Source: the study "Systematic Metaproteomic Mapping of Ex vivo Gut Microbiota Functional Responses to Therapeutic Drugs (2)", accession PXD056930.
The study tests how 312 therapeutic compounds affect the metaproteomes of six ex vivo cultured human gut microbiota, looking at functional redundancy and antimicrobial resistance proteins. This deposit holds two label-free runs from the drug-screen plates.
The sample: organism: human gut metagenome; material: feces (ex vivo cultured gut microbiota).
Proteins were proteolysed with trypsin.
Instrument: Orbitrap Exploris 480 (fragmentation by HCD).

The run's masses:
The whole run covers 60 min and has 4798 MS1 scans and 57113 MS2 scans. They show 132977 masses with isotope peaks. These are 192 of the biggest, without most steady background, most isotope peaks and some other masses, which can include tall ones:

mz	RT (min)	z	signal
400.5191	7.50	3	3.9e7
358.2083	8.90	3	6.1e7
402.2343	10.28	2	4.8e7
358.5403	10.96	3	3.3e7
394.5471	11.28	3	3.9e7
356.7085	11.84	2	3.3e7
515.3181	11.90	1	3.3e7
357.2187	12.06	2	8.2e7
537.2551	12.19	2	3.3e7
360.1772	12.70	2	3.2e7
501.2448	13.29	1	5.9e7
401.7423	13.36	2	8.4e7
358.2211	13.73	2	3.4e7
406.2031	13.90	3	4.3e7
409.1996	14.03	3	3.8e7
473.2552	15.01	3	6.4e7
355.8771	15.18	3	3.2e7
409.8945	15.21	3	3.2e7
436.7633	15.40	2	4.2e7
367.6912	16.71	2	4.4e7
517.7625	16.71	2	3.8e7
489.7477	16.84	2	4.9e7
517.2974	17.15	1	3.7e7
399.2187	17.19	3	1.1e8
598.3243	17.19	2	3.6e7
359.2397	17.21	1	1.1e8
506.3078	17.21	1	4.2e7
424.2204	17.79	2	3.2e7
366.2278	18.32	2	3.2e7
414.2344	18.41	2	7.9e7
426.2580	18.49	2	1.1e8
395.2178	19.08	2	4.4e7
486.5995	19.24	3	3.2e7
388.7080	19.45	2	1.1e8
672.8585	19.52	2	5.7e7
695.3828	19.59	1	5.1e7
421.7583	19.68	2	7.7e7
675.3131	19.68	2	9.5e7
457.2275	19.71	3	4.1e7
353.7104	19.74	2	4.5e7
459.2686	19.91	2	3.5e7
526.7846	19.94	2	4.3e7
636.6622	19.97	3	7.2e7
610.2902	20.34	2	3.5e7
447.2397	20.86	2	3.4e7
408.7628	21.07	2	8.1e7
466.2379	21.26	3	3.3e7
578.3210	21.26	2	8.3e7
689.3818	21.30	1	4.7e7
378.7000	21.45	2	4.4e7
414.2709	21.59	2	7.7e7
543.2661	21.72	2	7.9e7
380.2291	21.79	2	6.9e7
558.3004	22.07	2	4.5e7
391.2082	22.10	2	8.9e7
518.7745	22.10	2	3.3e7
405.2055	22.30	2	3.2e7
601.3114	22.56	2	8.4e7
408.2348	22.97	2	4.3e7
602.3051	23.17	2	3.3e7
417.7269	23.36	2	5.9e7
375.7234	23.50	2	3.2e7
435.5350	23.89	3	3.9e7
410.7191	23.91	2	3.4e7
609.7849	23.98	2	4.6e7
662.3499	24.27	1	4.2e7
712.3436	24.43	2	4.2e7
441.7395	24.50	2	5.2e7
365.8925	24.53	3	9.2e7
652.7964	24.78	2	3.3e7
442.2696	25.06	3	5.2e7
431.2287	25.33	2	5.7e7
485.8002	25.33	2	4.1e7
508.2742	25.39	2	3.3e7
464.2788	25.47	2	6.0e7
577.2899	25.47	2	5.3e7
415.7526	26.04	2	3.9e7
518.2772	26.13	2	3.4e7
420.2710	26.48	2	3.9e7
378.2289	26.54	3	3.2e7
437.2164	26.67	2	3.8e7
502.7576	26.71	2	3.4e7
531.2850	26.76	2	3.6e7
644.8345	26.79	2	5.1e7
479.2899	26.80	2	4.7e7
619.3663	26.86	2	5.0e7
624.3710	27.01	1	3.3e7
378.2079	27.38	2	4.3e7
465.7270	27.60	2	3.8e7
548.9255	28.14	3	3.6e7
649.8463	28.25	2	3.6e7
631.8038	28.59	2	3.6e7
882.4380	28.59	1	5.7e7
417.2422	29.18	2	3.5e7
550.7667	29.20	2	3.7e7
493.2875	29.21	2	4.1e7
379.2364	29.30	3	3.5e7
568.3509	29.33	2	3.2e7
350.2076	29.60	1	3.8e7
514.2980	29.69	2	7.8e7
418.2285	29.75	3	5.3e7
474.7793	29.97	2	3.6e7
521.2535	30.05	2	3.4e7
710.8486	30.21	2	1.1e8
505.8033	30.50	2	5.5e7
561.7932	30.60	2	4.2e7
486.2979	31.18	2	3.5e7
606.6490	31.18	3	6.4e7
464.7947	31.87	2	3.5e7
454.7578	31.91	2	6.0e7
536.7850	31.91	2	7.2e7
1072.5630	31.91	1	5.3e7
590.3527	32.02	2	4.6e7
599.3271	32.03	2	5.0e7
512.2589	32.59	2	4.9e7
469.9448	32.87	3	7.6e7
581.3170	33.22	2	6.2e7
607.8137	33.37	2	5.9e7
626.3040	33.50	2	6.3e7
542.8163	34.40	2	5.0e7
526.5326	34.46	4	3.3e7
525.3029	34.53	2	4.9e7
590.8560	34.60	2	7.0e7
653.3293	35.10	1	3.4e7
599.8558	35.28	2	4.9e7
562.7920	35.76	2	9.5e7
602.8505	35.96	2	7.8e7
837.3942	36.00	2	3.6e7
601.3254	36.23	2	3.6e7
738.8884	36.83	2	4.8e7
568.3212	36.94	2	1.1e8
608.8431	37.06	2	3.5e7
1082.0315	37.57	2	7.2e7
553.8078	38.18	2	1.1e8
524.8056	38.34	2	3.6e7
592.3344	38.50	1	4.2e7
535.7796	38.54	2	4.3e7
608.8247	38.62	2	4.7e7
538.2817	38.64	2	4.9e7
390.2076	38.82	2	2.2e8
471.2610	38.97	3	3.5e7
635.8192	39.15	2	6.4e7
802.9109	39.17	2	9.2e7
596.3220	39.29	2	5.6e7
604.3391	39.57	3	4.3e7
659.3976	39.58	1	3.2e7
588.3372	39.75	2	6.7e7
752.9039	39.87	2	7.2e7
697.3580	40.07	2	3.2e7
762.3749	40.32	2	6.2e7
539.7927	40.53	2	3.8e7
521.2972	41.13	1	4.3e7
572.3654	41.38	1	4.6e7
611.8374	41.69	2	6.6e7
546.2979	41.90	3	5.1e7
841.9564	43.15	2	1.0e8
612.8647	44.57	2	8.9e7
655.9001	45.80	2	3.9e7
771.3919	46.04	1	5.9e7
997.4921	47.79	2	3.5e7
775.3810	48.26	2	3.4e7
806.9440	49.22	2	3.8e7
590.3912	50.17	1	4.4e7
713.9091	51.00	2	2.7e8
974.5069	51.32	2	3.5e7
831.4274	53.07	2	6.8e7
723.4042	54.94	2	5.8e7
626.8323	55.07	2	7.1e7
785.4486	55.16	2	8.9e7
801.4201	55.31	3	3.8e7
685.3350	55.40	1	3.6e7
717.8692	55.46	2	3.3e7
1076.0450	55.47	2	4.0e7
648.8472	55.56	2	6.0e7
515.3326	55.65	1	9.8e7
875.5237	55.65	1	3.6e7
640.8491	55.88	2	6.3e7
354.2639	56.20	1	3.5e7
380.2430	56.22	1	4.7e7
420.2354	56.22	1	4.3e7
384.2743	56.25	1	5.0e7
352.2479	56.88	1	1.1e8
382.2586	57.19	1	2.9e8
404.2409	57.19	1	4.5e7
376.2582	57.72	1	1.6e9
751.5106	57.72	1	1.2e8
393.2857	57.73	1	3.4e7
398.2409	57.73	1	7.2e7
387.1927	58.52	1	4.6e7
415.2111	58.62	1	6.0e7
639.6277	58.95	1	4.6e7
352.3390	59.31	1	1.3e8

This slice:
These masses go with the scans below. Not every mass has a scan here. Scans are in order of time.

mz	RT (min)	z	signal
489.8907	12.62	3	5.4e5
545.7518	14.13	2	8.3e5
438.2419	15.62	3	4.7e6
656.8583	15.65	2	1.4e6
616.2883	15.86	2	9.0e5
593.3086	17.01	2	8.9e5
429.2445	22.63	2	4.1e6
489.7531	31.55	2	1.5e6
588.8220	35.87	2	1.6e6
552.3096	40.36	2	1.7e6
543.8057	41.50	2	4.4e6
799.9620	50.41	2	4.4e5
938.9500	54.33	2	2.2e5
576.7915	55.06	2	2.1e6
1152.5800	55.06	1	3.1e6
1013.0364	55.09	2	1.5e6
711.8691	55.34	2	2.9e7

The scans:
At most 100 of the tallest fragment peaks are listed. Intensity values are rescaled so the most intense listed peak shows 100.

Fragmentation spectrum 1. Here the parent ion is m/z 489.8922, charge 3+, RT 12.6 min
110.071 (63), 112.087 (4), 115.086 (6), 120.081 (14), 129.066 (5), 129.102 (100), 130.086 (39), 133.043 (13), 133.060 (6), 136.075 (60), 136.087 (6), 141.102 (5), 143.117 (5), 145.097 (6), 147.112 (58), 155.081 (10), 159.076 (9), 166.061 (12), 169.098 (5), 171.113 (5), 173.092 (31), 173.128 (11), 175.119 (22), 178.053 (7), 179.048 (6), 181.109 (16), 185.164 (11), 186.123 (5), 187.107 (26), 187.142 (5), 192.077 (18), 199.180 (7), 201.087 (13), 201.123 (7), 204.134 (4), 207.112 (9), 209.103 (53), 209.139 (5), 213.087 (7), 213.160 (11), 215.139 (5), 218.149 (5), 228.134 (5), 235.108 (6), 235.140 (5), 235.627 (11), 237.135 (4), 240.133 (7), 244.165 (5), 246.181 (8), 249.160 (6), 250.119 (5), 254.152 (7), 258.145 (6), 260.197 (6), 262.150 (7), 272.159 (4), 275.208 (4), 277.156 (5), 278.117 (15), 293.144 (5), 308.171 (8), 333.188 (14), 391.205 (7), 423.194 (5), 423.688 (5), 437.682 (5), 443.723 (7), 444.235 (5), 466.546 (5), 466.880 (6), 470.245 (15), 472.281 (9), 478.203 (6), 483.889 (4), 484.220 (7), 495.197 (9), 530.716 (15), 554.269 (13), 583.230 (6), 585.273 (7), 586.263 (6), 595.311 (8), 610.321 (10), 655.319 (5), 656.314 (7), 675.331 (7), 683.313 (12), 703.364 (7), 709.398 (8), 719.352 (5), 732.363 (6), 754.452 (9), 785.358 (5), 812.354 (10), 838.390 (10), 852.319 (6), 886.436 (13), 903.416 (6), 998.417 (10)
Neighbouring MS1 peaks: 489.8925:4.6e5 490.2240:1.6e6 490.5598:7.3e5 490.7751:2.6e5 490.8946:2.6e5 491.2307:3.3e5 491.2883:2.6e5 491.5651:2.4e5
Fragment annotation: 110.071 immonium H, 112.087 immonium R-NH3, 136.075 immonium Y, 175.119 y(1), 235.627 y(4)++, 262.150 y(2), 333.188 y(3), 391.205 b(3), 470.245 y(4), 483.889 parent-H2O+++, 484.220 parent-NH3+++, 530.716 y(9)-NH3++, 554.269 b(4), 585.273 y(5), 655.319 a(5), 656.314 y(6), 683.313 b(5), 785.358 y(7), 812.354 b(6), 998.417 b(8)
Plausible peptides:
1. RYAYEEADHASR [high]

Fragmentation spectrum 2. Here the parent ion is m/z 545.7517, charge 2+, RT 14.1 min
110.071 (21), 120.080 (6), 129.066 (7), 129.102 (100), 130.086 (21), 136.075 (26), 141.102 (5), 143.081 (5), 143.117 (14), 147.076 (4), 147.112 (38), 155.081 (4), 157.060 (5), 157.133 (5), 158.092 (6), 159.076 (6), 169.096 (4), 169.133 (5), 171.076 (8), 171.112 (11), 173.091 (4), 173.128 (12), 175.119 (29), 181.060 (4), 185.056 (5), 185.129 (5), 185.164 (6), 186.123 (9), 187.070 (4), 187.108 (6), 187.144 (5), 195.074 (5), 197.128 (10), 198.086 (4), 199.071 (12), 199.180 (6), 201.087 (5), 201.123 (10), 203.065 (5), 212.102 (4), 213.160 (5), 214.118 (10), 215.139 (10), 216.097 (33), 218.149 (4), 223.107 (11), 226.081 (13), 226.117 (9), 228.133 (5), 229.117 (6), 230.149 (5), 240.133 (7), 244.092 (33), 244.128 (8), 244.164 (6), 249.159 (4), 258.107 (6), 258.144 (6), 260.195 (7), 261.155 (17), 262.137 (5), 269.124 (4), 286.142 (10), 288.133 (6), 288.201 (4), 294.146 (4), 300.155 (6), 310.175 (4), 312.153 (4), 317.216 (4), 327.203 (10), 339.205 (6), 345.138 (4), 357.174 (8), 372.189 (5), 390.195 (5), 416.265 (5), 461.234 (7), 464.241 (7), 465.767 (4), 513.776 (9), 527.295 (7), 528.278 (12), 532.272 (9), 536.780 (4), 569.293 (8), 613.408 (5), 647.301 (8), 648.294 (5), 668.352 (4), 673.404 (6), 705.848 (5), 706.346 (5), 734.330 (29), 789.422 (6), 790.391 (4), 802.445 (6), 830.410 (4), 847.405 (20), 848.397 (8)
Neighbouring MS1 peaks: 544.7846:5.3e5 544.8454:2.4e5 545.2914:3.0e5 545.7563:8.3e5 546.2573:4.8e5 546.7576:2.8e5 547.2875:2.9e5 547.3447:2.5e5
Fragment annotation: 129.102 y(1)-H2O, 130.086 y(1)-NH3, 147.112 y(1), 216.097 a(2), 226.081 b(2)-H2O, 244.092 b(2), 244.128 y(2)-NH3, 258.107 int(DAA), 261.155 y(2), 345.138 int(SDAA), 357.174 b(3), 372.189 y(3)-H2O, 390.195 y(3), 461.234 y(4), 532.272 y(5), 647.301 y(6), 734.330 y(7), 847.405 y(8)
Plausible peptides:
1. NELSDAAENK [high]

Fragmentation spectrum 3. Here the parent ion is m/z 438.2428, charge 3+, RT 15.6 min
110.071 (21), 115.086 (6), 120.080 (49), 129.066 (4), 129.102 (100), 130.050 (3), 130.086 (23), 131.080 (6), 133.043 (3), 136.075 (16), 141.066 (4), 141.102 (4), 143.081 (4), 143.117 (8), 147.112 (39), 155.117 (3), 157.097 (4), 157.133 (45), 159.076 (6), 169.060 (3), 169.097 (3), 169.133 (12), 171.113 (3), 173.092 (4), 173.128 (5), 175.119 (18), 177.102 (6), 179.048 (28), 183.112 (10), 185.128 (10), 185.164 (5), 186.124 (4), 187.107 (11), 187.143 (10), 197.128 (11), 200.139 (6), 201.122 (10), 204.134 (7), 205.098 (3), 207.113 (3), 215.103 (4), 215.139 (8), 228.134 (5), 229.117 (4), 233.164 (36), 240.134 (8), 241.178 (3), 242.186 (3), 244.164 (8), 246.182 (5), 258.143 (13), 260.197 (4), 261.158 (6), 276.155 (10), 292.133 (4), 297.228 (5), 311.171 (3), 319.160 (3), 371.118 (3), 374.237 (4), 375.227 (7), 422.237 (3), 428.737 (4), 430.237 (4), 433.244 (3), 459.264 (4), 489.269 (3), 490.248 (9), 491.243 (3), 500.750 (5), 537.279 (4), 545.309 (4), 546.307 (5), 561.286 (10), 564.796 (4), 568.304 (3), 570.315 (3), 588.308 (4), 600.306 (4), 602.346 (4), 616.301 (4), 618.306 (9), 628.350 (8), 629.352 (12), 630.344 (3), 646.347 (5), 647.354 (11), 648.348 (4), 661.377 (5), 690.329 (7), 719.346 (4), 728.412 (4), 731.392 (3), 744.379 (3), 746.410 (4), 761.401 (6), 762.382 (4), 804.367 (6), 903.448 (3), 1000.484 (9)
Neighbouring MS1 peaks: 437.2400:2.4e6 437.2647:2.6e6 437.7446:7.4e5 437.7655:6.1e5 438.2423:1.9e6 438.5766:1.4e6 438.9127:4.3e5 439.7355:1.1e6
Fragment annotation: 129.102 y(1)-H2O, 130.086 y(1)-NH3, 147.112 y(1), 157.133 a(2), 185.128 b(2), 197.128 b(4)-NH3++, 258.143 y(2)-H2O, 276.155 y(2), 311.171 int(PVN), 375.227 y(3), 490.248 y(4), 500.750 y(9)++, 561.286 y(5), 564.796 y(10)++, 690.329 y(6), 804.367 y(7), 903.448 y(8), 1000.484 y(9)
Plausible peptides:
1. AIKPVNEADVEK [high]

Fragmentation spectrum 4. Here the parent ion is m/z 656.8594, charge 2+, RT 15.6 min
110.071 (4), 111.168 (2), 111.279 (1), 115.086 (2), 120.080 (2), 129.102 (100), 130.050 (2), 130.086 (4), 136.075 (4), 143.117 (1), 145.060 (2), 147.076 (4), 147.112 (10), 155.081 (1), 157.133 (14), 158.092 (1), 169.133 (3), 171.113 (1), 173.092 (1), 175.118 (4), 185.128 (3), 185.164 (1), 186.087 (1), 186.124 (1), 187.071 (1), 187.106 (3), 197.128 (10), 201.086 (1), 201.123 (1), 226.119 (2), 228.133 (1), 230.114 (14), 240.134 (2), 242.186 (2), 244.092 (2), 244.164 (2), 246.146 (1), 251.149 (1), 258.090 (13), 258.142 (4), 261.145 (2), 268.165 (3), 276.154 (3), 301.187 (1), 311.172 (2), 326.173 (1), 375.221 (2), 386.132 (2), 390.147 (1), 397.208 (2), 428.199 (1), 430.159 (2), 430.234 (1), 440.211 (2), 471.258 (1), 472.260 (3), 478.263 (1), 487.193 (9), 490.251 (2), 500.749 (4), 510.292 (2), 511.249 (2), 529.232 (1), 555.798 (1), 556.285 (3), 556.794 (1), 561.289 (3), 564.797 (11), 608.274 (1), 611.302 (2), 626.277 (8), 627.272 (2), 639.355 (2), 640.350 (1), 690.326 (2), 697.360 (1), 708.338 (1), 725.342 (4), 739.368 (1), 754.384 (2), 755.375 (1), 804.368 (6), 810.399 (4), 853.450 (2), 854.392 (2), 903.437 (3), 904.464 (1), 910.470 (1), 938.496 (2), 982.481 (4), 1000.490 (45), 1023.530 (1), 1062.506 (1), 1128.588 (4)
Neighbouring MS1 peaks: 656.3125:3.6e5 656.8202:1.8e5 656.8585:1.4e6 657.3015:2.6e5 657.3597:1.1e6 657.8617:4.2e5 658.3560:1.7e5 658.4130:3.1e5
Same neutral mass as scan 3, at another charge and at about the same time. Recurring here: that scan's y(4), y(5), y(6), y(7), y(8), y(9), y(9)++ and y(10)++.
Fragment annotation: 129.102 y(1)-H2O, 130.086 y(1)-NH3, 147.112 y(1), 157.133 a(2), 185.128 b(2), 258.142 y(2)-H2O, 276.154 y(2), 311.172 int(PVN), 375.221 y(3), 440.211 int(PVNE), 490.251 y(4), 500.749 y(9)++, 511.249 int(PVNEA), 555.798 y(10)-H2O++, 556.285 y(10)-NH3++, 561.289 y(5), 564.797 y(10)++, 626.277 int(PVNEAD), 690.326 y(6), 804.368 y(7), 903.437 y(8), 938.496 b(9), 982.481 y(9)-H2O, 1000.490 y(9), 1128.588 y(10)
Plausible peptides:
1. AIKPVNEADVEK [high]

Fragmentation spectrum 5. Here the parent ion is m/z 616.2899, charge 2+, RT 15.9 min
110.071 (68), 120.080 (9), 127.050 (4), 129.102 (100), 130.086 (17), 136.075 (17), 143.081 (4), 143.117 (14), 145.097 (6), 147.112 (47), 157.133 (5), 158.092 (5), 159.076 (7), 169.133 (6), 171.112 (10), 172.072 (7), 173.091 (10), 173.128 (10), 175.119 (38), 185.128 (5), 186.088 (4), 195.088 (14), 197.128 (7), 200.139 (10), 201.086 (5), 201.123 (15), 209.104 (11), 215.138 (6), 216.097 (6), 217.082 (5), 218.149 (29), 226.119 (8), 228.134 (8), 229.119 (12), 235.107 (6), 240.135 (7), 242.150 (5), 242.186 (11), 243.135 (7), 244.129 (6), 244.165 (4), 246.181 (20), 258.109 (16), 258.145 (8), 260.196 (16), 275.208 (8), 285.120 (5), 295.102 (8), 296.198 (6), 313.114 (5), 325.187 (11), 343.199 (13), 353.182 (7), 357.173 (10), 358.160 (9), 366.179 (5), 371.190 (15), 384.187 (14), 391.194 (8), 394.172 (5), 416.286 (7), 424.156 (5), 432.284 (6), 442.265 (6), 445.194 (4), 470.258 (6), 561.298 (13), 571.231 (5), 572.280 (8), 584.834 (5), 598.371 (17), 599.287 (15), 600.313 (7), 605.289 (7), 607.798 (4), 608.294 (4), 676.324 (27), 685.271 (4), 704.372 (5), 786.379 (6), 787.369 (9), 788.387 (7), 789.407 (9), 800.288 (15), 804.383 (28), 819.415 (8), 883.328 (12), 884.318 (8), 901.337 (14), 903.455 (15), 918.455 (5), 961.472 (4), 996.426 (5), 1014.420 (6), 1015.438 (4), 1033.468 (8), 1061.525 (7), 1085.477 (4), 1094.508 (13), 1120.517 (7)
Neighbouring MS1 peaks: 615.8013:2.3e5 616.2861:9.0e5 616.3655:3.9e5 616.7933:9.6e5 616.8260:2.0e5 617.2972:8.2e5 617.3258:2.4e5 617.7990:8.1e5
Fragment annotation: 110.071 immonium H, 120.080 immonium F, 129.102 y(1)-H2O, 130.086 y(1)-NH3, 147.112 y(1), 195.088 b(2), 200.139 y(2)-H2O, 201.123 y(2)-NH3, 218.149 y(2), 424.156 b(4), 432.284 y(4), 571.231 b(5), 685.271 b(6), 800.288 b(7), 883.328 b(8)-H2O, 884.318 b(8)-NH3, 901.337 b(8), 996.426 b(9)-H2O, 1014.420 b(9), 1085.477 b(10), 1094.508 y(10)
Plausible peptides:
1. HGDNFNDTIAK [high]

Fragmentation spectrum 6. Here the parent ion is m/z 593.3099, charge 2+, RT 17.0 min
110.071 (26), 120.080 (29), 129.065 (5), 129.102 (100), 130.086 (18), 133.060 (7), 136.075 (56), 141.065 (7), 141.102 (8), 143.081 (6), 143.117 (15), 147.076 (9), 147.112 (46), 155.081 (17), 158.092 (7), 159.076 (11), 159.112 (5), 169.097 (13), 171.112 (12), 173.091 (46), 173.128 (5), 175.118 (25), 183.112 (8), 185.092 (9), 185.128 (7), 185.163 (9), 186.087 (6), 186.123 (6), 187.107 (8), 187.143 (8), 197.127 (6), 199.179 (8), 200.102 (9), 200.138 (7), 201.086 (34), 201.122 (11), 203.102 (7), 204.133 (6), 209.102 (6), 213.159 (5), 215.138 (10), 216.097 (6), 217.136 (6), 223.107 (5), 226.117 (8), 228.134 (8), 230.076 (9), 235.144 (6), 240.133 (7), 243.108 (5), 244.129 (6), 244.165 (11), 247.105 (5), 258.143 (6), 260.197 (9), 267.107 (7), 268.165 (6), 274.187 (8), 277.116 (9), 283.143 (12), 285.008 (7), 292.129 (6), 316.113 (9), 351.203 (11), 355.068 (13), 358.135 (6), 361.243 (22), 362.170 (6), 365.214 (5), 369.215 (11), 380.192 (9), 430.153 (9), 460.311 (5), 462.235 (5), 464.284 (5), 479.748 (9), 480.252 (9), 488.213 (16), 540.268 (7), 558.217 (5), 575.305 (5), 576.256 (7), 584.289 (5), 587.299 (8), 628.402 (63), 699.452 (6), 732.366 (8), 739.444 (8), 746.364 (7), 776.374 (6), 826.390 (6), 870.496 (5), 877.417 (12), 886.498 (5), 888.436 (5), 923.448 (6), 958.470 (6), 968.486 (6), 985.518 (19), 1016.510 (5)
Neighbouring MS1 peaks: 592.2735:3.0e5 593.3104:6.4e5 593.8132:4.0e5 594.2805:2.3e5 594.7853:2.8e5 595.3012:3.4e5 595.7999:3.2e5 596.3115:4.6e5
Fragment annotation: 129.102 y(1)-H2O, 130.086 y(1)-NH3, 147.112 y(1), 173.091 a(2), 201.086 b(2), 260.197 y(2), 268.165 int(PAV), 316.113 b(3), 358.135 int(DNQ), 361.243 y(3), 369.215 int(PAVT), 430.153 b(4), 460.311 y(4), 558.217 b(5), 628.402 y(6), 870.496 y(8), 985.518 y(9)
Plausible peptides:
1. AEDNQPAVTIK [high]

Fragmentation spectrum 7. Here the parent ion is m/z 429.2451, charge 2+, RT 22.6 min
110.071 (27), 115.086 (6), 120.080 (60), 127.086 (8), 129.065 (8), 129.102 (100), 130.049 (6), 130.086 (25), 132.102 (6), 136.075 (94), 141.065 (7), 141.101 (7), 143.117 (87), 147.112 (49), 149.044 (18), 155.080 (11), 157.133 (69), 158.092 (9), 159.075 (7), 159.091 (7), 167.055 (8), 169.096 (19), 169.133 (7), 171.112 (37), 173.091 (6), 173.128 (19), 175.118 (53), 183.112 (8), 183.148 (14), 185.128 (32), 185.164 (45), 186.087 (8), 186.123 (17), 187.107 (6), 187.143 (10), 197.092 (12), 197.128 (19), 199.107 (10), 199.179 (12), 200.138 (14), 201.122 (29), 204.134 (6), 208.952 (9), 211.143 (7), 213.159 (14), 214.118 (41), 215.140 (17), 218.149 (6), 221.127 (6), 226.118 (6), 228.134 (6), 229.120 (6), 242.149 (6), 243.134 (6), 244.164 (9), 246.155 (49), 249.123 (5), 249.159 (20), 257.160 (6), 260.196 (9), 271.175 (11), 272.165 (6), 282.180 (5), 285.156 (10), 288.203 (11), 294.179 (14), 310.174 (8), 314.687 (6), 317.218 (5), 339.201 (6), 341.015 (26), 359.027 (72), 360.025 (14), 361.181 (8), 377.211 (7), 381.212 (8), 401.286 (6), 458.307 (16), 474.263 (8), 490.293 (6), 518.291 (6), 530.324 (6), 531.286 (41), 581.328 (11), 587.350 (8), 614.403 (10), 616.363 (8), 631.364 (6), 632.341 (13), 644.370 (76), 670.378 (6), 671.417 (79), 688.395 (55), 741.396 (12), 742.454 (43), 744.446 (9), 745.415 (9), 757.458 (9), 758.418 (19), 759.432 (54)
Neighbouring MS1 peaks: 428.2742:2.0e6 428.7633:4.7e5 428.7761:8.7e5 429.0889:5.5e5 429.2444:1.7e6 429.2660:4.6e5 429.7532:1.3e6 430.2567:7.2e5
Fragment annotation: 158.092 y(1)-NH3, 175.118 y(1), 186.123 a(2), 197.092 b(2)-NH3, 214.118 b(2), 229.120 y(4)-NH3++, 246.155 y(2), 310.174 b(3)-NH3, 361.181 y(3), 474.263 y(4), 531.286 y(5), 644.370 y(6), 758.418 y(7)
Plausible peptides:
1. VNLGIDAR [high]

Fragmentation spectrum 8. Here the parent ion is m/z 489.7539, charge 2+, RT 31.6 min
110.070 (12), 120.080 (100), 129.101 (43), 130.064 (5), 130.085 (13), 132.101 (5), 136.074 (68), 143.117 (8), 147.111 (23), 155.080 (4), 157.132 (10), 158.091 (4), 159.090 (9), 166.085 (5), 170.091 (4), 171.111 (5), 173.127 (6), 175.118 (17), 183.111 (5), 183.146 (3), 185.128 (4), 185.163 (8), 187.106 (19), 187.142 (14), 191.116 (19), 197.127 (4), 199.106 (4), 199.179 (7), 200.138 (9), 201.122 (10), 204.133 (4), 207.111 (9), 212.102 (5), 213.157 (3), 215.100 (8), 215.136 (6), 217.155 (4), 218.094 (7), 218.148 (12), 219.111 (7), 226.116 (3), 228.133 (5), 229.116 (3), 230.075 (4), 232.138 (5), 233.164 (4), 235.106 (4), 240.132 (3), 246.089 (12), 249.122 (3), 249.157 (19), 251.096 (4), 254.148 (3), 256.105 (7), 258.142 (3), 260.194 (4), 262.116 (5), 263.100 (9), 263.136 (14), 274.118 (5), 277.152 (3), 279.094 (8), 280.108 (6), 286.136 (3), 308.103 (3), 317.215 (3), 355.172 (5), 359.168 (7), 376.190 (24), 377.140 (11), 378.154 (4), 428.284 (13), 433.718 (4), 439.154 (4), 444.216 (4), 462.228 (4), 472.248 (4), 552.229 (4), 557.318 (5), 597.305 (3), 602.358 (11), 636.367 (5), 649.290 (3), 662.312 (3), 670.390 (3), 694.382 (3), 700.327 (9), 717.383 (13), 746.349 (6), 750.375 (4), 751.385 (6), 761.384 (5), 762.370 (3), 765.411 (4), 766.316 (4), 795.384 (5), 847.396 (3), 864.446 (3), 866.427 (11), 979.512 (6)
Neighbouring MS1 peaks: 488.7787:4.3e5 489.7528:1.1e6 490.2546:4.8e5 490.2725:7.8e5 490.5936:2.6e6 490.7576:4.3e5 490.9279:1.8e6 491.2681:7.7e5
Fragment annotation: 120.080 immonium F, 158.091 y(1)-NH3, 175.118 y(1), 232.138 y(2), 240.132 int(IGS-H2O), 258.142 int(IGS), 262.116 b(3), 359.168 y(4)-NH3, 376.190 y(4), 377.140 b(4), 472.248 y(5)-NH3, 602.358 y(6), 717.383 y(7), 864.446 y(8)
Plausible peptides:
1. GGFDIIGSGR [high]

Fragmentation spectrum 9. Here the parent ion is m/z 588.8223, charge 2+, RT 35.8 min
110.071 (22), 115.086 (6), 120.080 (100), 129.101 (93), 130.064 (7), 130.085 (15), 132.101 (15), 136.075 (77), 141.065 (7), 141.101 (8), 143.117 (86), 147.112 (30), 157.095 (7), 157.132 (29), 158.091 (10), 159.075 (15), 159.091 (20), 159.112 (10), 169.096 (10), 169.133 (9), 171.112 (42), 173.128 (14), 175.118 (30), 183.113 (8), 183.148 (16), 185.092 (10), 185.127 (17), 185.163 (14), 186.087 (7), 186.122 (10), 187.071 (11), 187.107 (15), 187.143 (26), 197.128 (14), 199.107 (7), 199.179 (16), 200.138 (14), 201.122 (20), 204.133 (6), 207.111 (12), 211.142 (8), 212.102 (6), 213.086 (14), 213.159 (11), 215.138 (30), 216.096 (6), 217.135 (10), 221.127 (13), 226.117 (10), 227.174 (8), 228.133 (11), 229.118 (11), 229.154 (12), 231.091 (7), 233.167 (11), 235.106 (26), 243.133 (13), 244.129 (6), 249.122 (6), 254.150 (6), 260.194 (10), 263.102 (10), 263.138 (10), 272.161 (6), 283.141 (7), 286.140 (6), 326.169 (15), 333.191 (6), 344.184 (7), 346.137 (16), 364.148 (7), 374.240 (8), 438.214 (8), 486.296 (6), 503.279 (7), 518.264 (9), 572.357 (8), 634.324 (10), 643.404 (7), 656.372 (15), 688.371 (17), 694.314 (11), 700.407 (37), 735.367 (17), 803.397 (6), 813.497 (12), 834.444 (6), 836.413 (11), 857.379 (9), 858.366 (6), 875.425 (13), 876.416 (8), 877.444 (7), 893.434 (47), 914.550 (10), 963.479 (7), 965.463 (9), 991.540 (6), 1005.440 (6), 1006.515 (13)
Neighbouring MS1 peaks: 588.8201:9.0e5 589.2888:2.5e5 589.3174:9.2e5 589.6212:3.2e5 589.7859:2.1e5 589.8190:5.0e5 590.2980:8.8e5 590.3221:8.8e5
Fragment annotation: 129.101 y(1)-H2O, 130.085 y(1)-NH3, 143.117 a(2), 147.112 y(1), 171.112 b(2), 254.150 int(IGT-H2O), 260.194 y(2), 272.161 int(IGT), 374.240 y(3), 438.214 y(8)-H2O++, 503.279 y(4), 634.324 y(5), 735.367 y(6), 803.397 b(8), 836.413 y(7), 875.425 y(8)-H2O, 876.416 y(8)-NH3, 893.434 y(8), 1006.515 y(9)
Plausible peptides:
1. GIIGTTMENLK [high]

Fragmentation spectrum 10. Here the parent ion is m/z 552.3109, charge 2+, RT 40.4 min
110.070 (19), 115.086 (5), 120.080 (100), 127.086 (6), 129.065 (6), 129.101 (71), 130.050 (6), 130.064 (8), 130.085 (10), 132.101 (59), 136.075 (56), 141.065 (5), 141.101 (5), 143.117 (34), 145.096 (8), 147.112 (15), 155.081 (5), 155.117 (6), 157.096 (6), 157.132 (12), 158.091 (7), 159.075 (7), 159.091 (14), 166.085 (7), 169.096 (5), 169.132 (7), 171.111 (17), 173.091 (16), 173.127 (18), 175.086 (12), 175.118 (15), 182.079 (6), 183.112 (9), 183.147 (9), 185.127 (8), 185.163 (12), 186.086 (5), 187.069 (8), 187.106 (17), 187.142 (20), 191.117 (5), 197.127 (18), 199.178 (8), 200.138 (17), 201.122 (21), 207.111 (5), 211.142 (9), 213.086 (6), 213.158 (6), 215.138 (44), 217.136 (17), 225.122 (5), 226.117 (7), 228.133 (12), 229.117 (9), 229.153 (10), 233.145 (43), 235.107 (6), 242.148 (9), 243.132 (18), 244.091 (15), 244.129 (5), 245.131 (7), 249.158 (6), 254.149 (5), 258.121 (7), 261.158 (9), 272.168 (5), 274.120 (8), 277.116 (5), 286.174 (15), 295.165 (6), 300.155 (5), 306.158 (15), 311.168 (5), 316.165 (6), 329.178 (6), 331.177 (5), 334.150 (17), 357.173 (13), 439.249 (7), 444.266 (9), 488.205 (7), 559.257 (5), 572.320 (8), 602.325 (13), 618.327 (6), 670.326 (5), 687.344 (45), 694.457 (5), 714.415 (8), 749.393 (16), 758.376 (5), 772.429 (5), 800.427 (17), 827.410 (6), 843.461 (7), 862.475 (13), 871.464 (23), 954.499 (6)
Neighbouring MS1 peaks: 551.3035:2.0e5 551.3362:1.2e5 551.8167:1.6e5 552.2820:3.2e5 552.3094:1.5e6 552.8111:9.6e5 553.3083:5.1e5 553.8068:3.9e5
Fragment annotation: 132.101 y(1), 183.112 b(2)-NH3, 200.138 b(2), 215.138 y(2)-H2O, 233.145 y(2), 286.174 y(3)-H2O, 300.155 int(DIA), 316.165 int(AML), 331.177 b(3), 357.173 int(LQD), 572.320 b(5), 687.344 b(6), 772.429 a(7), 800.427 b(7), 871.464 b(8), 954.499 b(9)-H2O
Plausible peptides:
1. KAMLQDIATL [high]

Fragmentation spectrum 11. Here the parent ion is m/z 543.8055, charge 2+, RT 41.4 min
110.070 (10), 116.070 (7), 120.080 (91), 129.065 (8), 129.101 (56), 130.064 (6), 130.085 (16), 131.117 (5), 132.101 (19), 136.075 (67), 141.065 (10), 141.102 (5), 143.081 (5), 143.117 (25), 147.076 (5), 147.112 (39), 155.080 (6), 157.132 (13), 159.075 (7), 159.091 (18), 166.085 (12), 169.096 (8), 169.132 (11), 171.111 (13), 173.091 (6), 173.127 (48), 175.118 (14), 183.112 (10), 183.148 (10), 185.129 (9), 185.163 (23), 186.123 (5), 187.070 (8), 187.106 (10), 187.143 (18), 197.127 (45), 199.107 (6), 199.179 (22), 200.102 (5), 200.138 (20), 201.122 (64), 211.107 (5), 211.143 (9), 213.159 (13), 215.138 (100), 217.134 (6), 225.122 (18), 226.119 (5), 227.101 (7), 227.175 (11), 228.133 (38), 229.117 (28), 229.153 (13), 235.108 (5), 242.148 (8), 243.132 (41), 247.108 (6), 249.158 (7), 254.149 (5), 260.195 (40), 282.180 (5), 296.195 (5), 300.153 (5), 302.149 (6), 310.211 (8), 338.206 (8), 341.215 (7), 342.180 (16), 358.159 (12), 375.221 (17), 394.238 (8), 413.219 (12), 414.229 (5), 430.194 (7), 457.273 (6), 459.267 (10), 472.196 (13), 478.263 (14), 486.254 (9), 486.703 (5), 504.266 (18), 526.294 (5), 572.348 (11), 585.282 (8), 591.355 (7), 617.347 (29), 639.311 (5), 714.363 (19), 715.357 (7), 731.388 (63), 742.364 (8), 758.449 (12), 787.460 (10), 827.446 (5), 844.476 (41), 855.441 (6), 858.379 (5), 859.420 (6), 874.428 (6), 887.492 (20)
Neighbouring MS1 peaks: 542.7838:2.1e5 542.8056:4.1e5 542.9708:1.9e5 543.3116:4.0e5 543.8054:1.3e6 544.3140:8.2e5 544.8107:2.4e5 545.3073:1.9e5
Fragment annotation: 129.101 y(1)-H2O, 130.085 y(1)-NH3, 147.112 y(1), 215.138 a(2), 225.122 b(2)-H2O, 243.132 b(2), 260.195 y(2), 338.206 b(3)-H2O, 341.215 int(LIN), 358.159 int(LED), 375.221 y(3), 414.229 y(7)-NH3++, 486.254 y(4)-H2O, 504.266 y(4), 617.347 y(5), 714.363 y(6)-NH3, 731.388 y(6), 827.446 y(7)-NH3, 844.476 y(7)
Plausible peptides:
1. ELINLEDLK [high]

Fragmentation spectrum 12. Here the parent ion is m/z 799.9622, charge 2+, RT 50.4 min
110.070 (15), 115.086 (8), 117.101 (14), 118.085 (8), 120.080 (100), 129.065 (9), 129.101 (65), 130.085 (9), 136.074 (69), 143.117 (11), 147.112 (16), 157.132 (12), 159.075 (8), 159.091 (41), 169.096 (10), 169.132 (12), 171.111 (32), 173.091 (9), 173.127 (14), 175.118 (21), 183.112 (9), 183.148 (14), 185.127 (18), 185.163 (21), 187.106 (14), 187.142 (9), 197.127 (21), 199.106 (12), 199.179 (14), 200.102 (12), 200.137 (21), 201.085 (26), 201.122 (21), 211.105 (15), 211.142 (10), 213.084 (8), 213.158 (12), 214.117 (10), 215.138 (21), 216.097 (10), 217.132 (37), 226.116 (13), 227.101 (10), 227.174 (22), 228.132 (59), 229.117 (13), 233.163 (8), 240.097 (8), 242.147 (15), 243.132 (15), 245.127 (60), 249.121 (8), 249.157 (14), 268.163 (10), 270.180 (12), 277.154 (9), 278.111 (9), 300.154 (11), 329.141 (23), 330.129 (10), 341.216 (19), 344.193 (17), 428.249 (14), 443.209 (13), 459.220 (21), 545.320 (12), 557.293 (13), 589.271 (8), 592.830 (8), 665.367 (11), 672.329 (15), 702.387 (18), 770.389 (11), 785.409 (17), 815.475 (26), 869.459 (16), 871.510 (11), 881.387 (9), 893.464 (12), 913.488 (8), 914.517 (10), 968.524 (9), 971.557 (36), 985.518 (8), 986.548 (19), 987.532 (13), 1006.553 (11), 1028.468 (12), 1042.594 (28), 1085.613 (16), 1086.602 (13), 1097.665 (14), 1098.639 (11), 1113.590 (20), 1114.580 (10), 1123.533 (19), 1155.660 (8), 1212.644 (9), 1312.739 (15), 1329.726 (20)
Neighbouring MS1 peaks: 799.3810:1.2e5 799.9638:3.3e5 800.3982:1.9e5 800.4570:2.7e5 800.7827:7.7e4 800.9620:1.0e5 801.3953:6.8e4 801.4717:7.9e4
Fragment annotation: 118.085 y(1), 120.080 immonium F, 143.117 a(2), 171.111 b(2), 270.180 b(3), 545.320 y(5), 665.367 y(13)++, 785.409 b(8), 871.510 y(9), 968.524 y(10)-H2O, 986.548 y(10), 1085.613 y(11), 1329.726 y(13)
Plausible peptides:
1. IGVPFVDGGVIKAEVV [fairly high]

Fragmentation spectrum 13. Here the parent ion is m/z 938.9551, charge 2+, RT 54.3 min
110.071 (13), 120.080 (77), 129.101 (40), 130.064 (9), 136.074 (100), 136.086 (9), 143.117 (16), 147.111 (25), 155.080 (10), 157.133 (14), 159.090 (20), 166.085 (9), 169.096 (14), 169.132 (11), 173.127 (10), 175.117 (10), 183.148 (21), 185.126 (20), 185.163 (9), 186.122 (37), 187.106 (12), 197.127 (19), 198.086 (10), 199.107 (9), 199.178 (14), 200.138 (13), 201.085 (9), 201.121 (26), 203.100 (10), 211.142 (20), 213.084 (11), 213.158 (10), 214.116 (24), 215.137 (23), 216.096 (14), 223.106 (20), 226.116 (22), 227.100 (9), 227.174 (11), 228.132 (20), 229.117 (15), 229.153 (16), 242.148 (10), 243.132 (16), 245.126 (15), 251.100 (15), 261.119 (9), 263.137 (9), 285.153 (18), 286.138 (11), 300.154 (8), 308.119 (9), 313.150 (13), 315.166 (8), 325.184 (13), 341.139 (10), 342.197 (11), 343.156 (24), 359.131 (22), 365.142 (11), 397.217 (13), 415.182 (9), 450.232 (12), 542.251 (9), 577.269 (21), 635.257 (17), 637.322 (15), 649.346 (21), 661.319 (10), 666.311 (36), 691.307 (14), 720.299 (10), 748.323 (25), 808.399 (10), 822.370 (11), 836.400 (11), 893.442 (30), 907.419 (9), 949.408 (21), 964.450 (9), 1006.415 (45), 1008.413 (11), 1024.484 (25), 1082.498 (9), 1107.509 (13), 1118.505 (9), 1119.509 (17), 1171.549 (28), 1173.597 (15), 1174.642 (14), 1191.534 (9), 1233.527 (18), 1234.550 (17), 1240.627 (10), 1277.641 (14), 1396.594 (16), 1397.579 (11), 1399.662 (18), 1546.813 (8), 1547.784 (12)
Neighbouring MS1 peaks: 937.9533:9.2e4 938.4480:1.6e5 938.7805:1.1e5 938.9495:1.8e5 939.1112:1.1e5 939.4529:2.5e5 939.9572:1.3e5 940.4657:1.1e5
Fragment annotation: 110.071 immonium H, 120.080 immonium F, 136.074 immonium Y, 185.126 y(2)-H2O, 223.106 a(2), 228.132 int(GGI), 251.100 b(2), 285.153 int(GGIG), 286.138 int(GID), 308.119 b(3), 325.184 int(GIGP), 342.197 int(IDL), 365.142 b(4), 397.217 y(4), 577.269 y(12)-H2O++, 666.311 y(7), 893.442 y(10), 1024.484 y(11), 1171.549 y(12), 1399.662 y(14)
Plausible peptides:
1. SYGGIDLFMGGIGPDGHIA [fairly high]

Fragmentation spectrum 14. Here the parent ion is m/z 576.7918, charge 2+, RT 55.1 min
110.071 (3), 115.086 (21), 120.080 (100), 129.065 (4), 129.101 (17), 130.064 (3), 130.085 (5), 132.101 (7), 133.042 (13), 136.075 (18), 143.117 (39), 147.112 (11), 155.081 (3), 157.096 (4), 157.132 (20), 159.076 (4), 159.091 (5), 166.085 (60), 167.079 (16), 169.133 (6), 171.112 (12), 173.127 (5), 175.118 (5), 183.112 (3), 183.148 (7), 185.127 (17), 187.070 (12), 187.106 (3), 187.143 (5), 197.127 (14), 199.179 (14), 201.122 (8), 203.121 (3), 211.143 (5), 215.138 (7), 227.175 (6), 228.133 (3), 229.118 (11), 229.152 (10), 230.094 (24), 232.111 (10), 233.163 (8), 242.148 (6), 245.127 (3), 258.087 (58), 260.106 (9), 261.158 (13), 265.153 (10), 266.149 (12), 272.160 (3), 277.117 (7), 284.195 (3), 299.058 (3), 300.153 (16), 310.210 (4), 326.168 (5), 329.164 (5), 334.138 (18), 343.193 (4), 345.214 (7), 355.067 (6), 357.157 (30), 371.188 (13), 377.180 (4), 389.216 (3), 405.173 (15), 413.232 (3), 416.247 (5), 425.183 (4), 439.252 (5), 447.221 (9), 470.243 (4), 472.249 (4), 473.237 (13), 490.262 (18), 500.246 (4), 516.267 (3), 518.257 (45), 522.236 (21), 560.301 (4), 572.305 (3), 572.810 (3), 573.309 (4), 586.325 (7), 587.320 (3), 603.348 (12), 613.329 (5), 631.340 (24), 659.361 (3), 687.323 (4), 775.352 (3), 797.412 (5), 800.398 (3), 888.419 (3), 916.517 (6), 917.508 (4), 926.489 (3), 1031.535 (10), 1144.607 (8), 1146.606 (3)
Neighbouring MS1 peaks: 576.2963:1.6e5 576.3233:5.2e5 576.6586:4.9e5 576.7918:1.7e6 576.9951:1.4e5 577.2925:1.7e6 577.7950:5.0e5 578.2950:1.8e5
Fragment annotation: 120.080 immonium F, 133.042 immonium C(cam), 157.132 a(2), 166.085 y(1), 185.127 b(2), 242.148 b(3), 265.153 y(2), 334.138 int(GEF), 343.193 a(4), 357.157 int(PC[Carbamidomethyl]V), 371.188 b(4), 405.173 int(AGEF), 425.183 y(3), 447.221 int(GEFL), 470.243 int(LPC[Carbamidomethyl]V), 490.262 a(5), 500.246 b(5)-H2O, 518.257 b(5), 522.236 y(4), 603.348 a(6), 613.329 b(6)-H2O, 631.340 b(6), 888.419 b(8)
Plausible peptides:
1. IAGEFLPC[Carbamidomethyl]VF [high]

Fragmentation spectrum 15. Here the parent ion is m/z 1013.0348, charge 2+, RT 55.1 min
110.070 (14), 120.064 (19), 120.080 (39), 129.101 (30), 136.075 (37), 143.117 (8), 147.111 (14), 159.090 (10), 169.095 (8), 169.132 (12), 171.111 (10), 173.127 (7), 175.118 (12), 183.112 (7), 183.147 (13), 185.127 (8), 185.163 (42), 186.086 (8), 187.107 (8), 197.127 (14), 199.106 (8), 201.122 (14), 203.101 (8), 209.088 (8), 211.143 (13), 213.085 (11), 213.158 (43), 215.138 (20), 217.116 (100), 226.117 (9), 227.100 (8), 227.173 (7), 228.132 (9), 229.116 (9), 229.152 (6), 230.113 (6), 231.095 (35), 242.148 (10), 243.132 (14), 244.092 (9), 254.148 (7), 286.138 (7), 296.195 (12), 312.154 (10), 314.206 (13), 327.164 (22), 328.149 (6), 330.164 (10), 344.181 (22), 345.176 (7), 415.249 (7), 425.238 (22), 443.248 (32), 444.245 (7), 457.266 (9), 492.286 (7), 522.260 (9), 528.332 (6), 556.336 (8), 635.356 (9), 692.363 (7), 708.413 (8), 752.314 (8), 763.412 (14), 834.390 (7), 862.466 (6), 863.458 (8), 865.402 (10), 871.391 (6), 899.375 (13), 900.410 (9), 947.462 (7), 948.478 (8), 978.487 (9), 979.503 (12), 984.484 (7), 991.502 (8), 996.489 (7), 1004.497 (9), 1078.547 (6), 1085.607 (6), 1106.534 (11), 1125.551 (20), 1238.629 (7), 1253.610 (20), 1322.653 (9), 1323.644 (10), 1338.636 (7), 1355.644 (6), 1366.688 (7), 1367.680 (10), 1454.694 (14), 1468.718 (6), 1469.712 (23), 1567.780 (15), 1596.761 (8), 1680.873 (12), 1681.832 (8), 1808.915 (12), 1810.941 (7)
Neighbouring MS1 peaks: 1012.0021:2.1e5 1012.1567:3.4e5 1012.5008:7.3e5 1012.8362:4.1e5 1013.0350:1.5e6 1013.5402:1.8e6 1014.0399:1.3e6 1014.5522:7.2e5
Fragment annotation: 110.070 immonium H, 120.064 y(1), 120.080 immonium F, 185.163 a(2), 199.106 y(2)-H2O, 213.158 b(2), 217.116 y(2), 296.195 b(3)-H2O, 312.154 int(VTE-H2O), 314.206 b(3), 327.164 y(3)-H2O, 328.149 y(3)-NH3, 330.164 int(VTE), 344.181 int(TEI), 345.176 y(3), 415.249 a(4), 425.238 b(4)-H2O, 443.248 b(4), 492.286 int(HLIQ), 528.332 a(5), 556.336 b(5), 708.413 y(6), 947.462 b(8), 979.503 y(9), 1004.497 parent-NH3++, 1322.653 y(12), 1454.694 b(13), 1469.712 y(13), 1567.780 b(14), 1680.873 b(15), 1808.915 b(16)
Plausible peptides:
1. IVTEIFDEVAEAHLIQPT [high]

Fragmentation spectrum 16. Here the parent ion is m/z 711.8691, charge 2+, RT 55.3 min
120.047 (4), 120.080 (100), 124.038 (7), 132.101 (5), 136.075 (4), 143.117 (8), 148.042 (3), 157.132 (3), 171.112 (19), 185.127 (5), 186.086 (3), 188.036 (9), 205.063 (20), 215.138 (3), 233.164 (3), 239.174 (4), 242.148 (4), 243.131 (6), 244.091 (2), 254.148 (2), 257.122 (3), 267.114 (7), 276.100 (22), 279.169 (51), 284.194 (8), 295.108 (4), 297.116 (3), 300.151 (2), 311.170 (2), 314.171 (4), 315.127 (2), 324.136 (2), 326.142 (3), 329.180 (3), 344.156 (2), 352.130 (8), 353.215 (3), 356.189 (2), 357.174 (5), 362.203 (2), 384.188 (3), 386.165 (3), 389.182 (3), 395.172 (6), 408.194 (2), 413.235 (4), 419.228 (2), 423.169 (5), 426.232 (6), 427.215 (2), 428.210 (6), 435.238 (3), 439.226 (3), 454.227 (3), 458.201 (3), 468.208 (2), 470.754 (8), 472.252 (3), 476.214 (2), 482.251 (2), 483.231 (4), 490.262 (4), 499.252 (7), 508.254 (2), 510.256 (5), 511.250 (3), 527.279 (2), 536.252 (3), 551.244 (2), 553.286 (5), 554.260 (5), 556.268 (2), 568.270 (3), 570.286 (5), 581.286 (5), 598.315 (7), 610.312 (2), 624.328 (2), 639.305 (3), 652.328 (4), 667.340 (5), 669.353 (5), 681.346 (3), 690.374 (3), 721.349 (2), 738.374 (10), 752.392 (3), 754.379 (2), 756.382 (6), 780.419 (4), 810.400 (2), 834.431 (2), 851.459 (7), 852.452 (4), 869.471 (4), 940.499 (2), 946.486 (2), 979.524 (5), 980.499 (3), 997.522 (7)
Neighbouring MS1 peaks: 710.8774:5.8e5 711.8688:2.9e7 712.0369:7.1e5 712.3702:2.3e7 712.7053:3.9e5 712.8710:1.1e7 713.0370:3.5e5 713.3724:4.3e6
Fragment annotation: 120.080 immonium F, 132.101 y(1), 143.117 a(2), 157.132 int(AL-CO), 171.112 b(2), 185.127 int(AL), 186.086 int(NA), 205.063 int(GM[Oxidation]), 215.138 int(LE-CO), 242.148 int(IAG), 243.131 int(LE), 244.091 int(EN), 257.122 int(NAA), 267.114 int(M[Oxidation]F-CO), 276.100 int(AGM[Oxidation]), 279.169 y(2), 284.194 b(3), 295.108 int(M[Oxidation]F), 297.116 int(ENA-H2O), 314.171 int(ALE), 315.127 int(ENA), 329.180 int(SIAG), 344.156 int(NAAS), 352.130 int(GM[Oxidation]F), 357.174 int(LEN), 362.203 y(3)-CH4SO, 386.165 int(ENAA), 389.182 int(IAGM[Oxidation]), 408.194 y(3)-H2O, 413.235 b(4), 419.228 y(4)-CH4SO, 423.169 int(AGM[Oxidation]F), 428.210 int(ALEN), 490.262 y(5)-CH4SO, 510.256 b(5)-NH3, 527.279 b(5), 554.260 y(5), 581.286 b(6)-NH3, 598.315 b(6), 652.328 b(7)-NH3, 667.340 y(6), 669.353 b(7), 690.374 y(7)-CH4SO, 738.374 b(8)-H2O, 754.379 y(7), 756.382 b(8), 851.459 b(9)-H2O, 869.471 b(9), 940.499 b(10), 979.524 b(11)-H2O, 980.499 b(11)-NH3, 997.522 b(11)
Plausible peptides:
1. VALENAASIAGM[Oxidation]FL [high]

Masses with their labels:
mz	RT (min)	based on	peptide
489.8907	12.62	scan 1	RYAYEEADHASR
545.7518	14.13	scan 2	NELSDAAENK
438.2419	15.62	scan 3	AIKPVNEADVEK
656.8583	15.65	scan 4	AIKPVNEADVEK
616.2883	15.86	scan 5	HGDNFNDTIAK
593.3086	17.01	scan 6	AEDNQPAVTIK
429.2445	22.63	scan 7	VNLGIDAR
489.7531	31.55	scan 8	GGFDIIGSGR
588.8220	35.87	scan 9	GIIGTTMENLK
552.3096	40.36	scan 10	KAMLQDIATL
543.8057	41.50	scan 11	ELINLEDLK
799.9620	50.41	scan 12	IGVPFVDGGVIKAEVV
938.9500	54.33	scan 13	SYGGIDLFMGGIGPDGHIA
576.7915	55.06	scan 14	IAGEFLPC[Carbamidomethyl]VF
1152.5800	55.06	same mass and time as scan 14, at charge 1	IAGEFLPC[Carbamidomethyl]VF
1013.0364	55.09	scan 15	IVTEIFDEVAEAHLIQPT
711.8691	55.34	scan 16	VALENAASIAGM[Oxidation]FL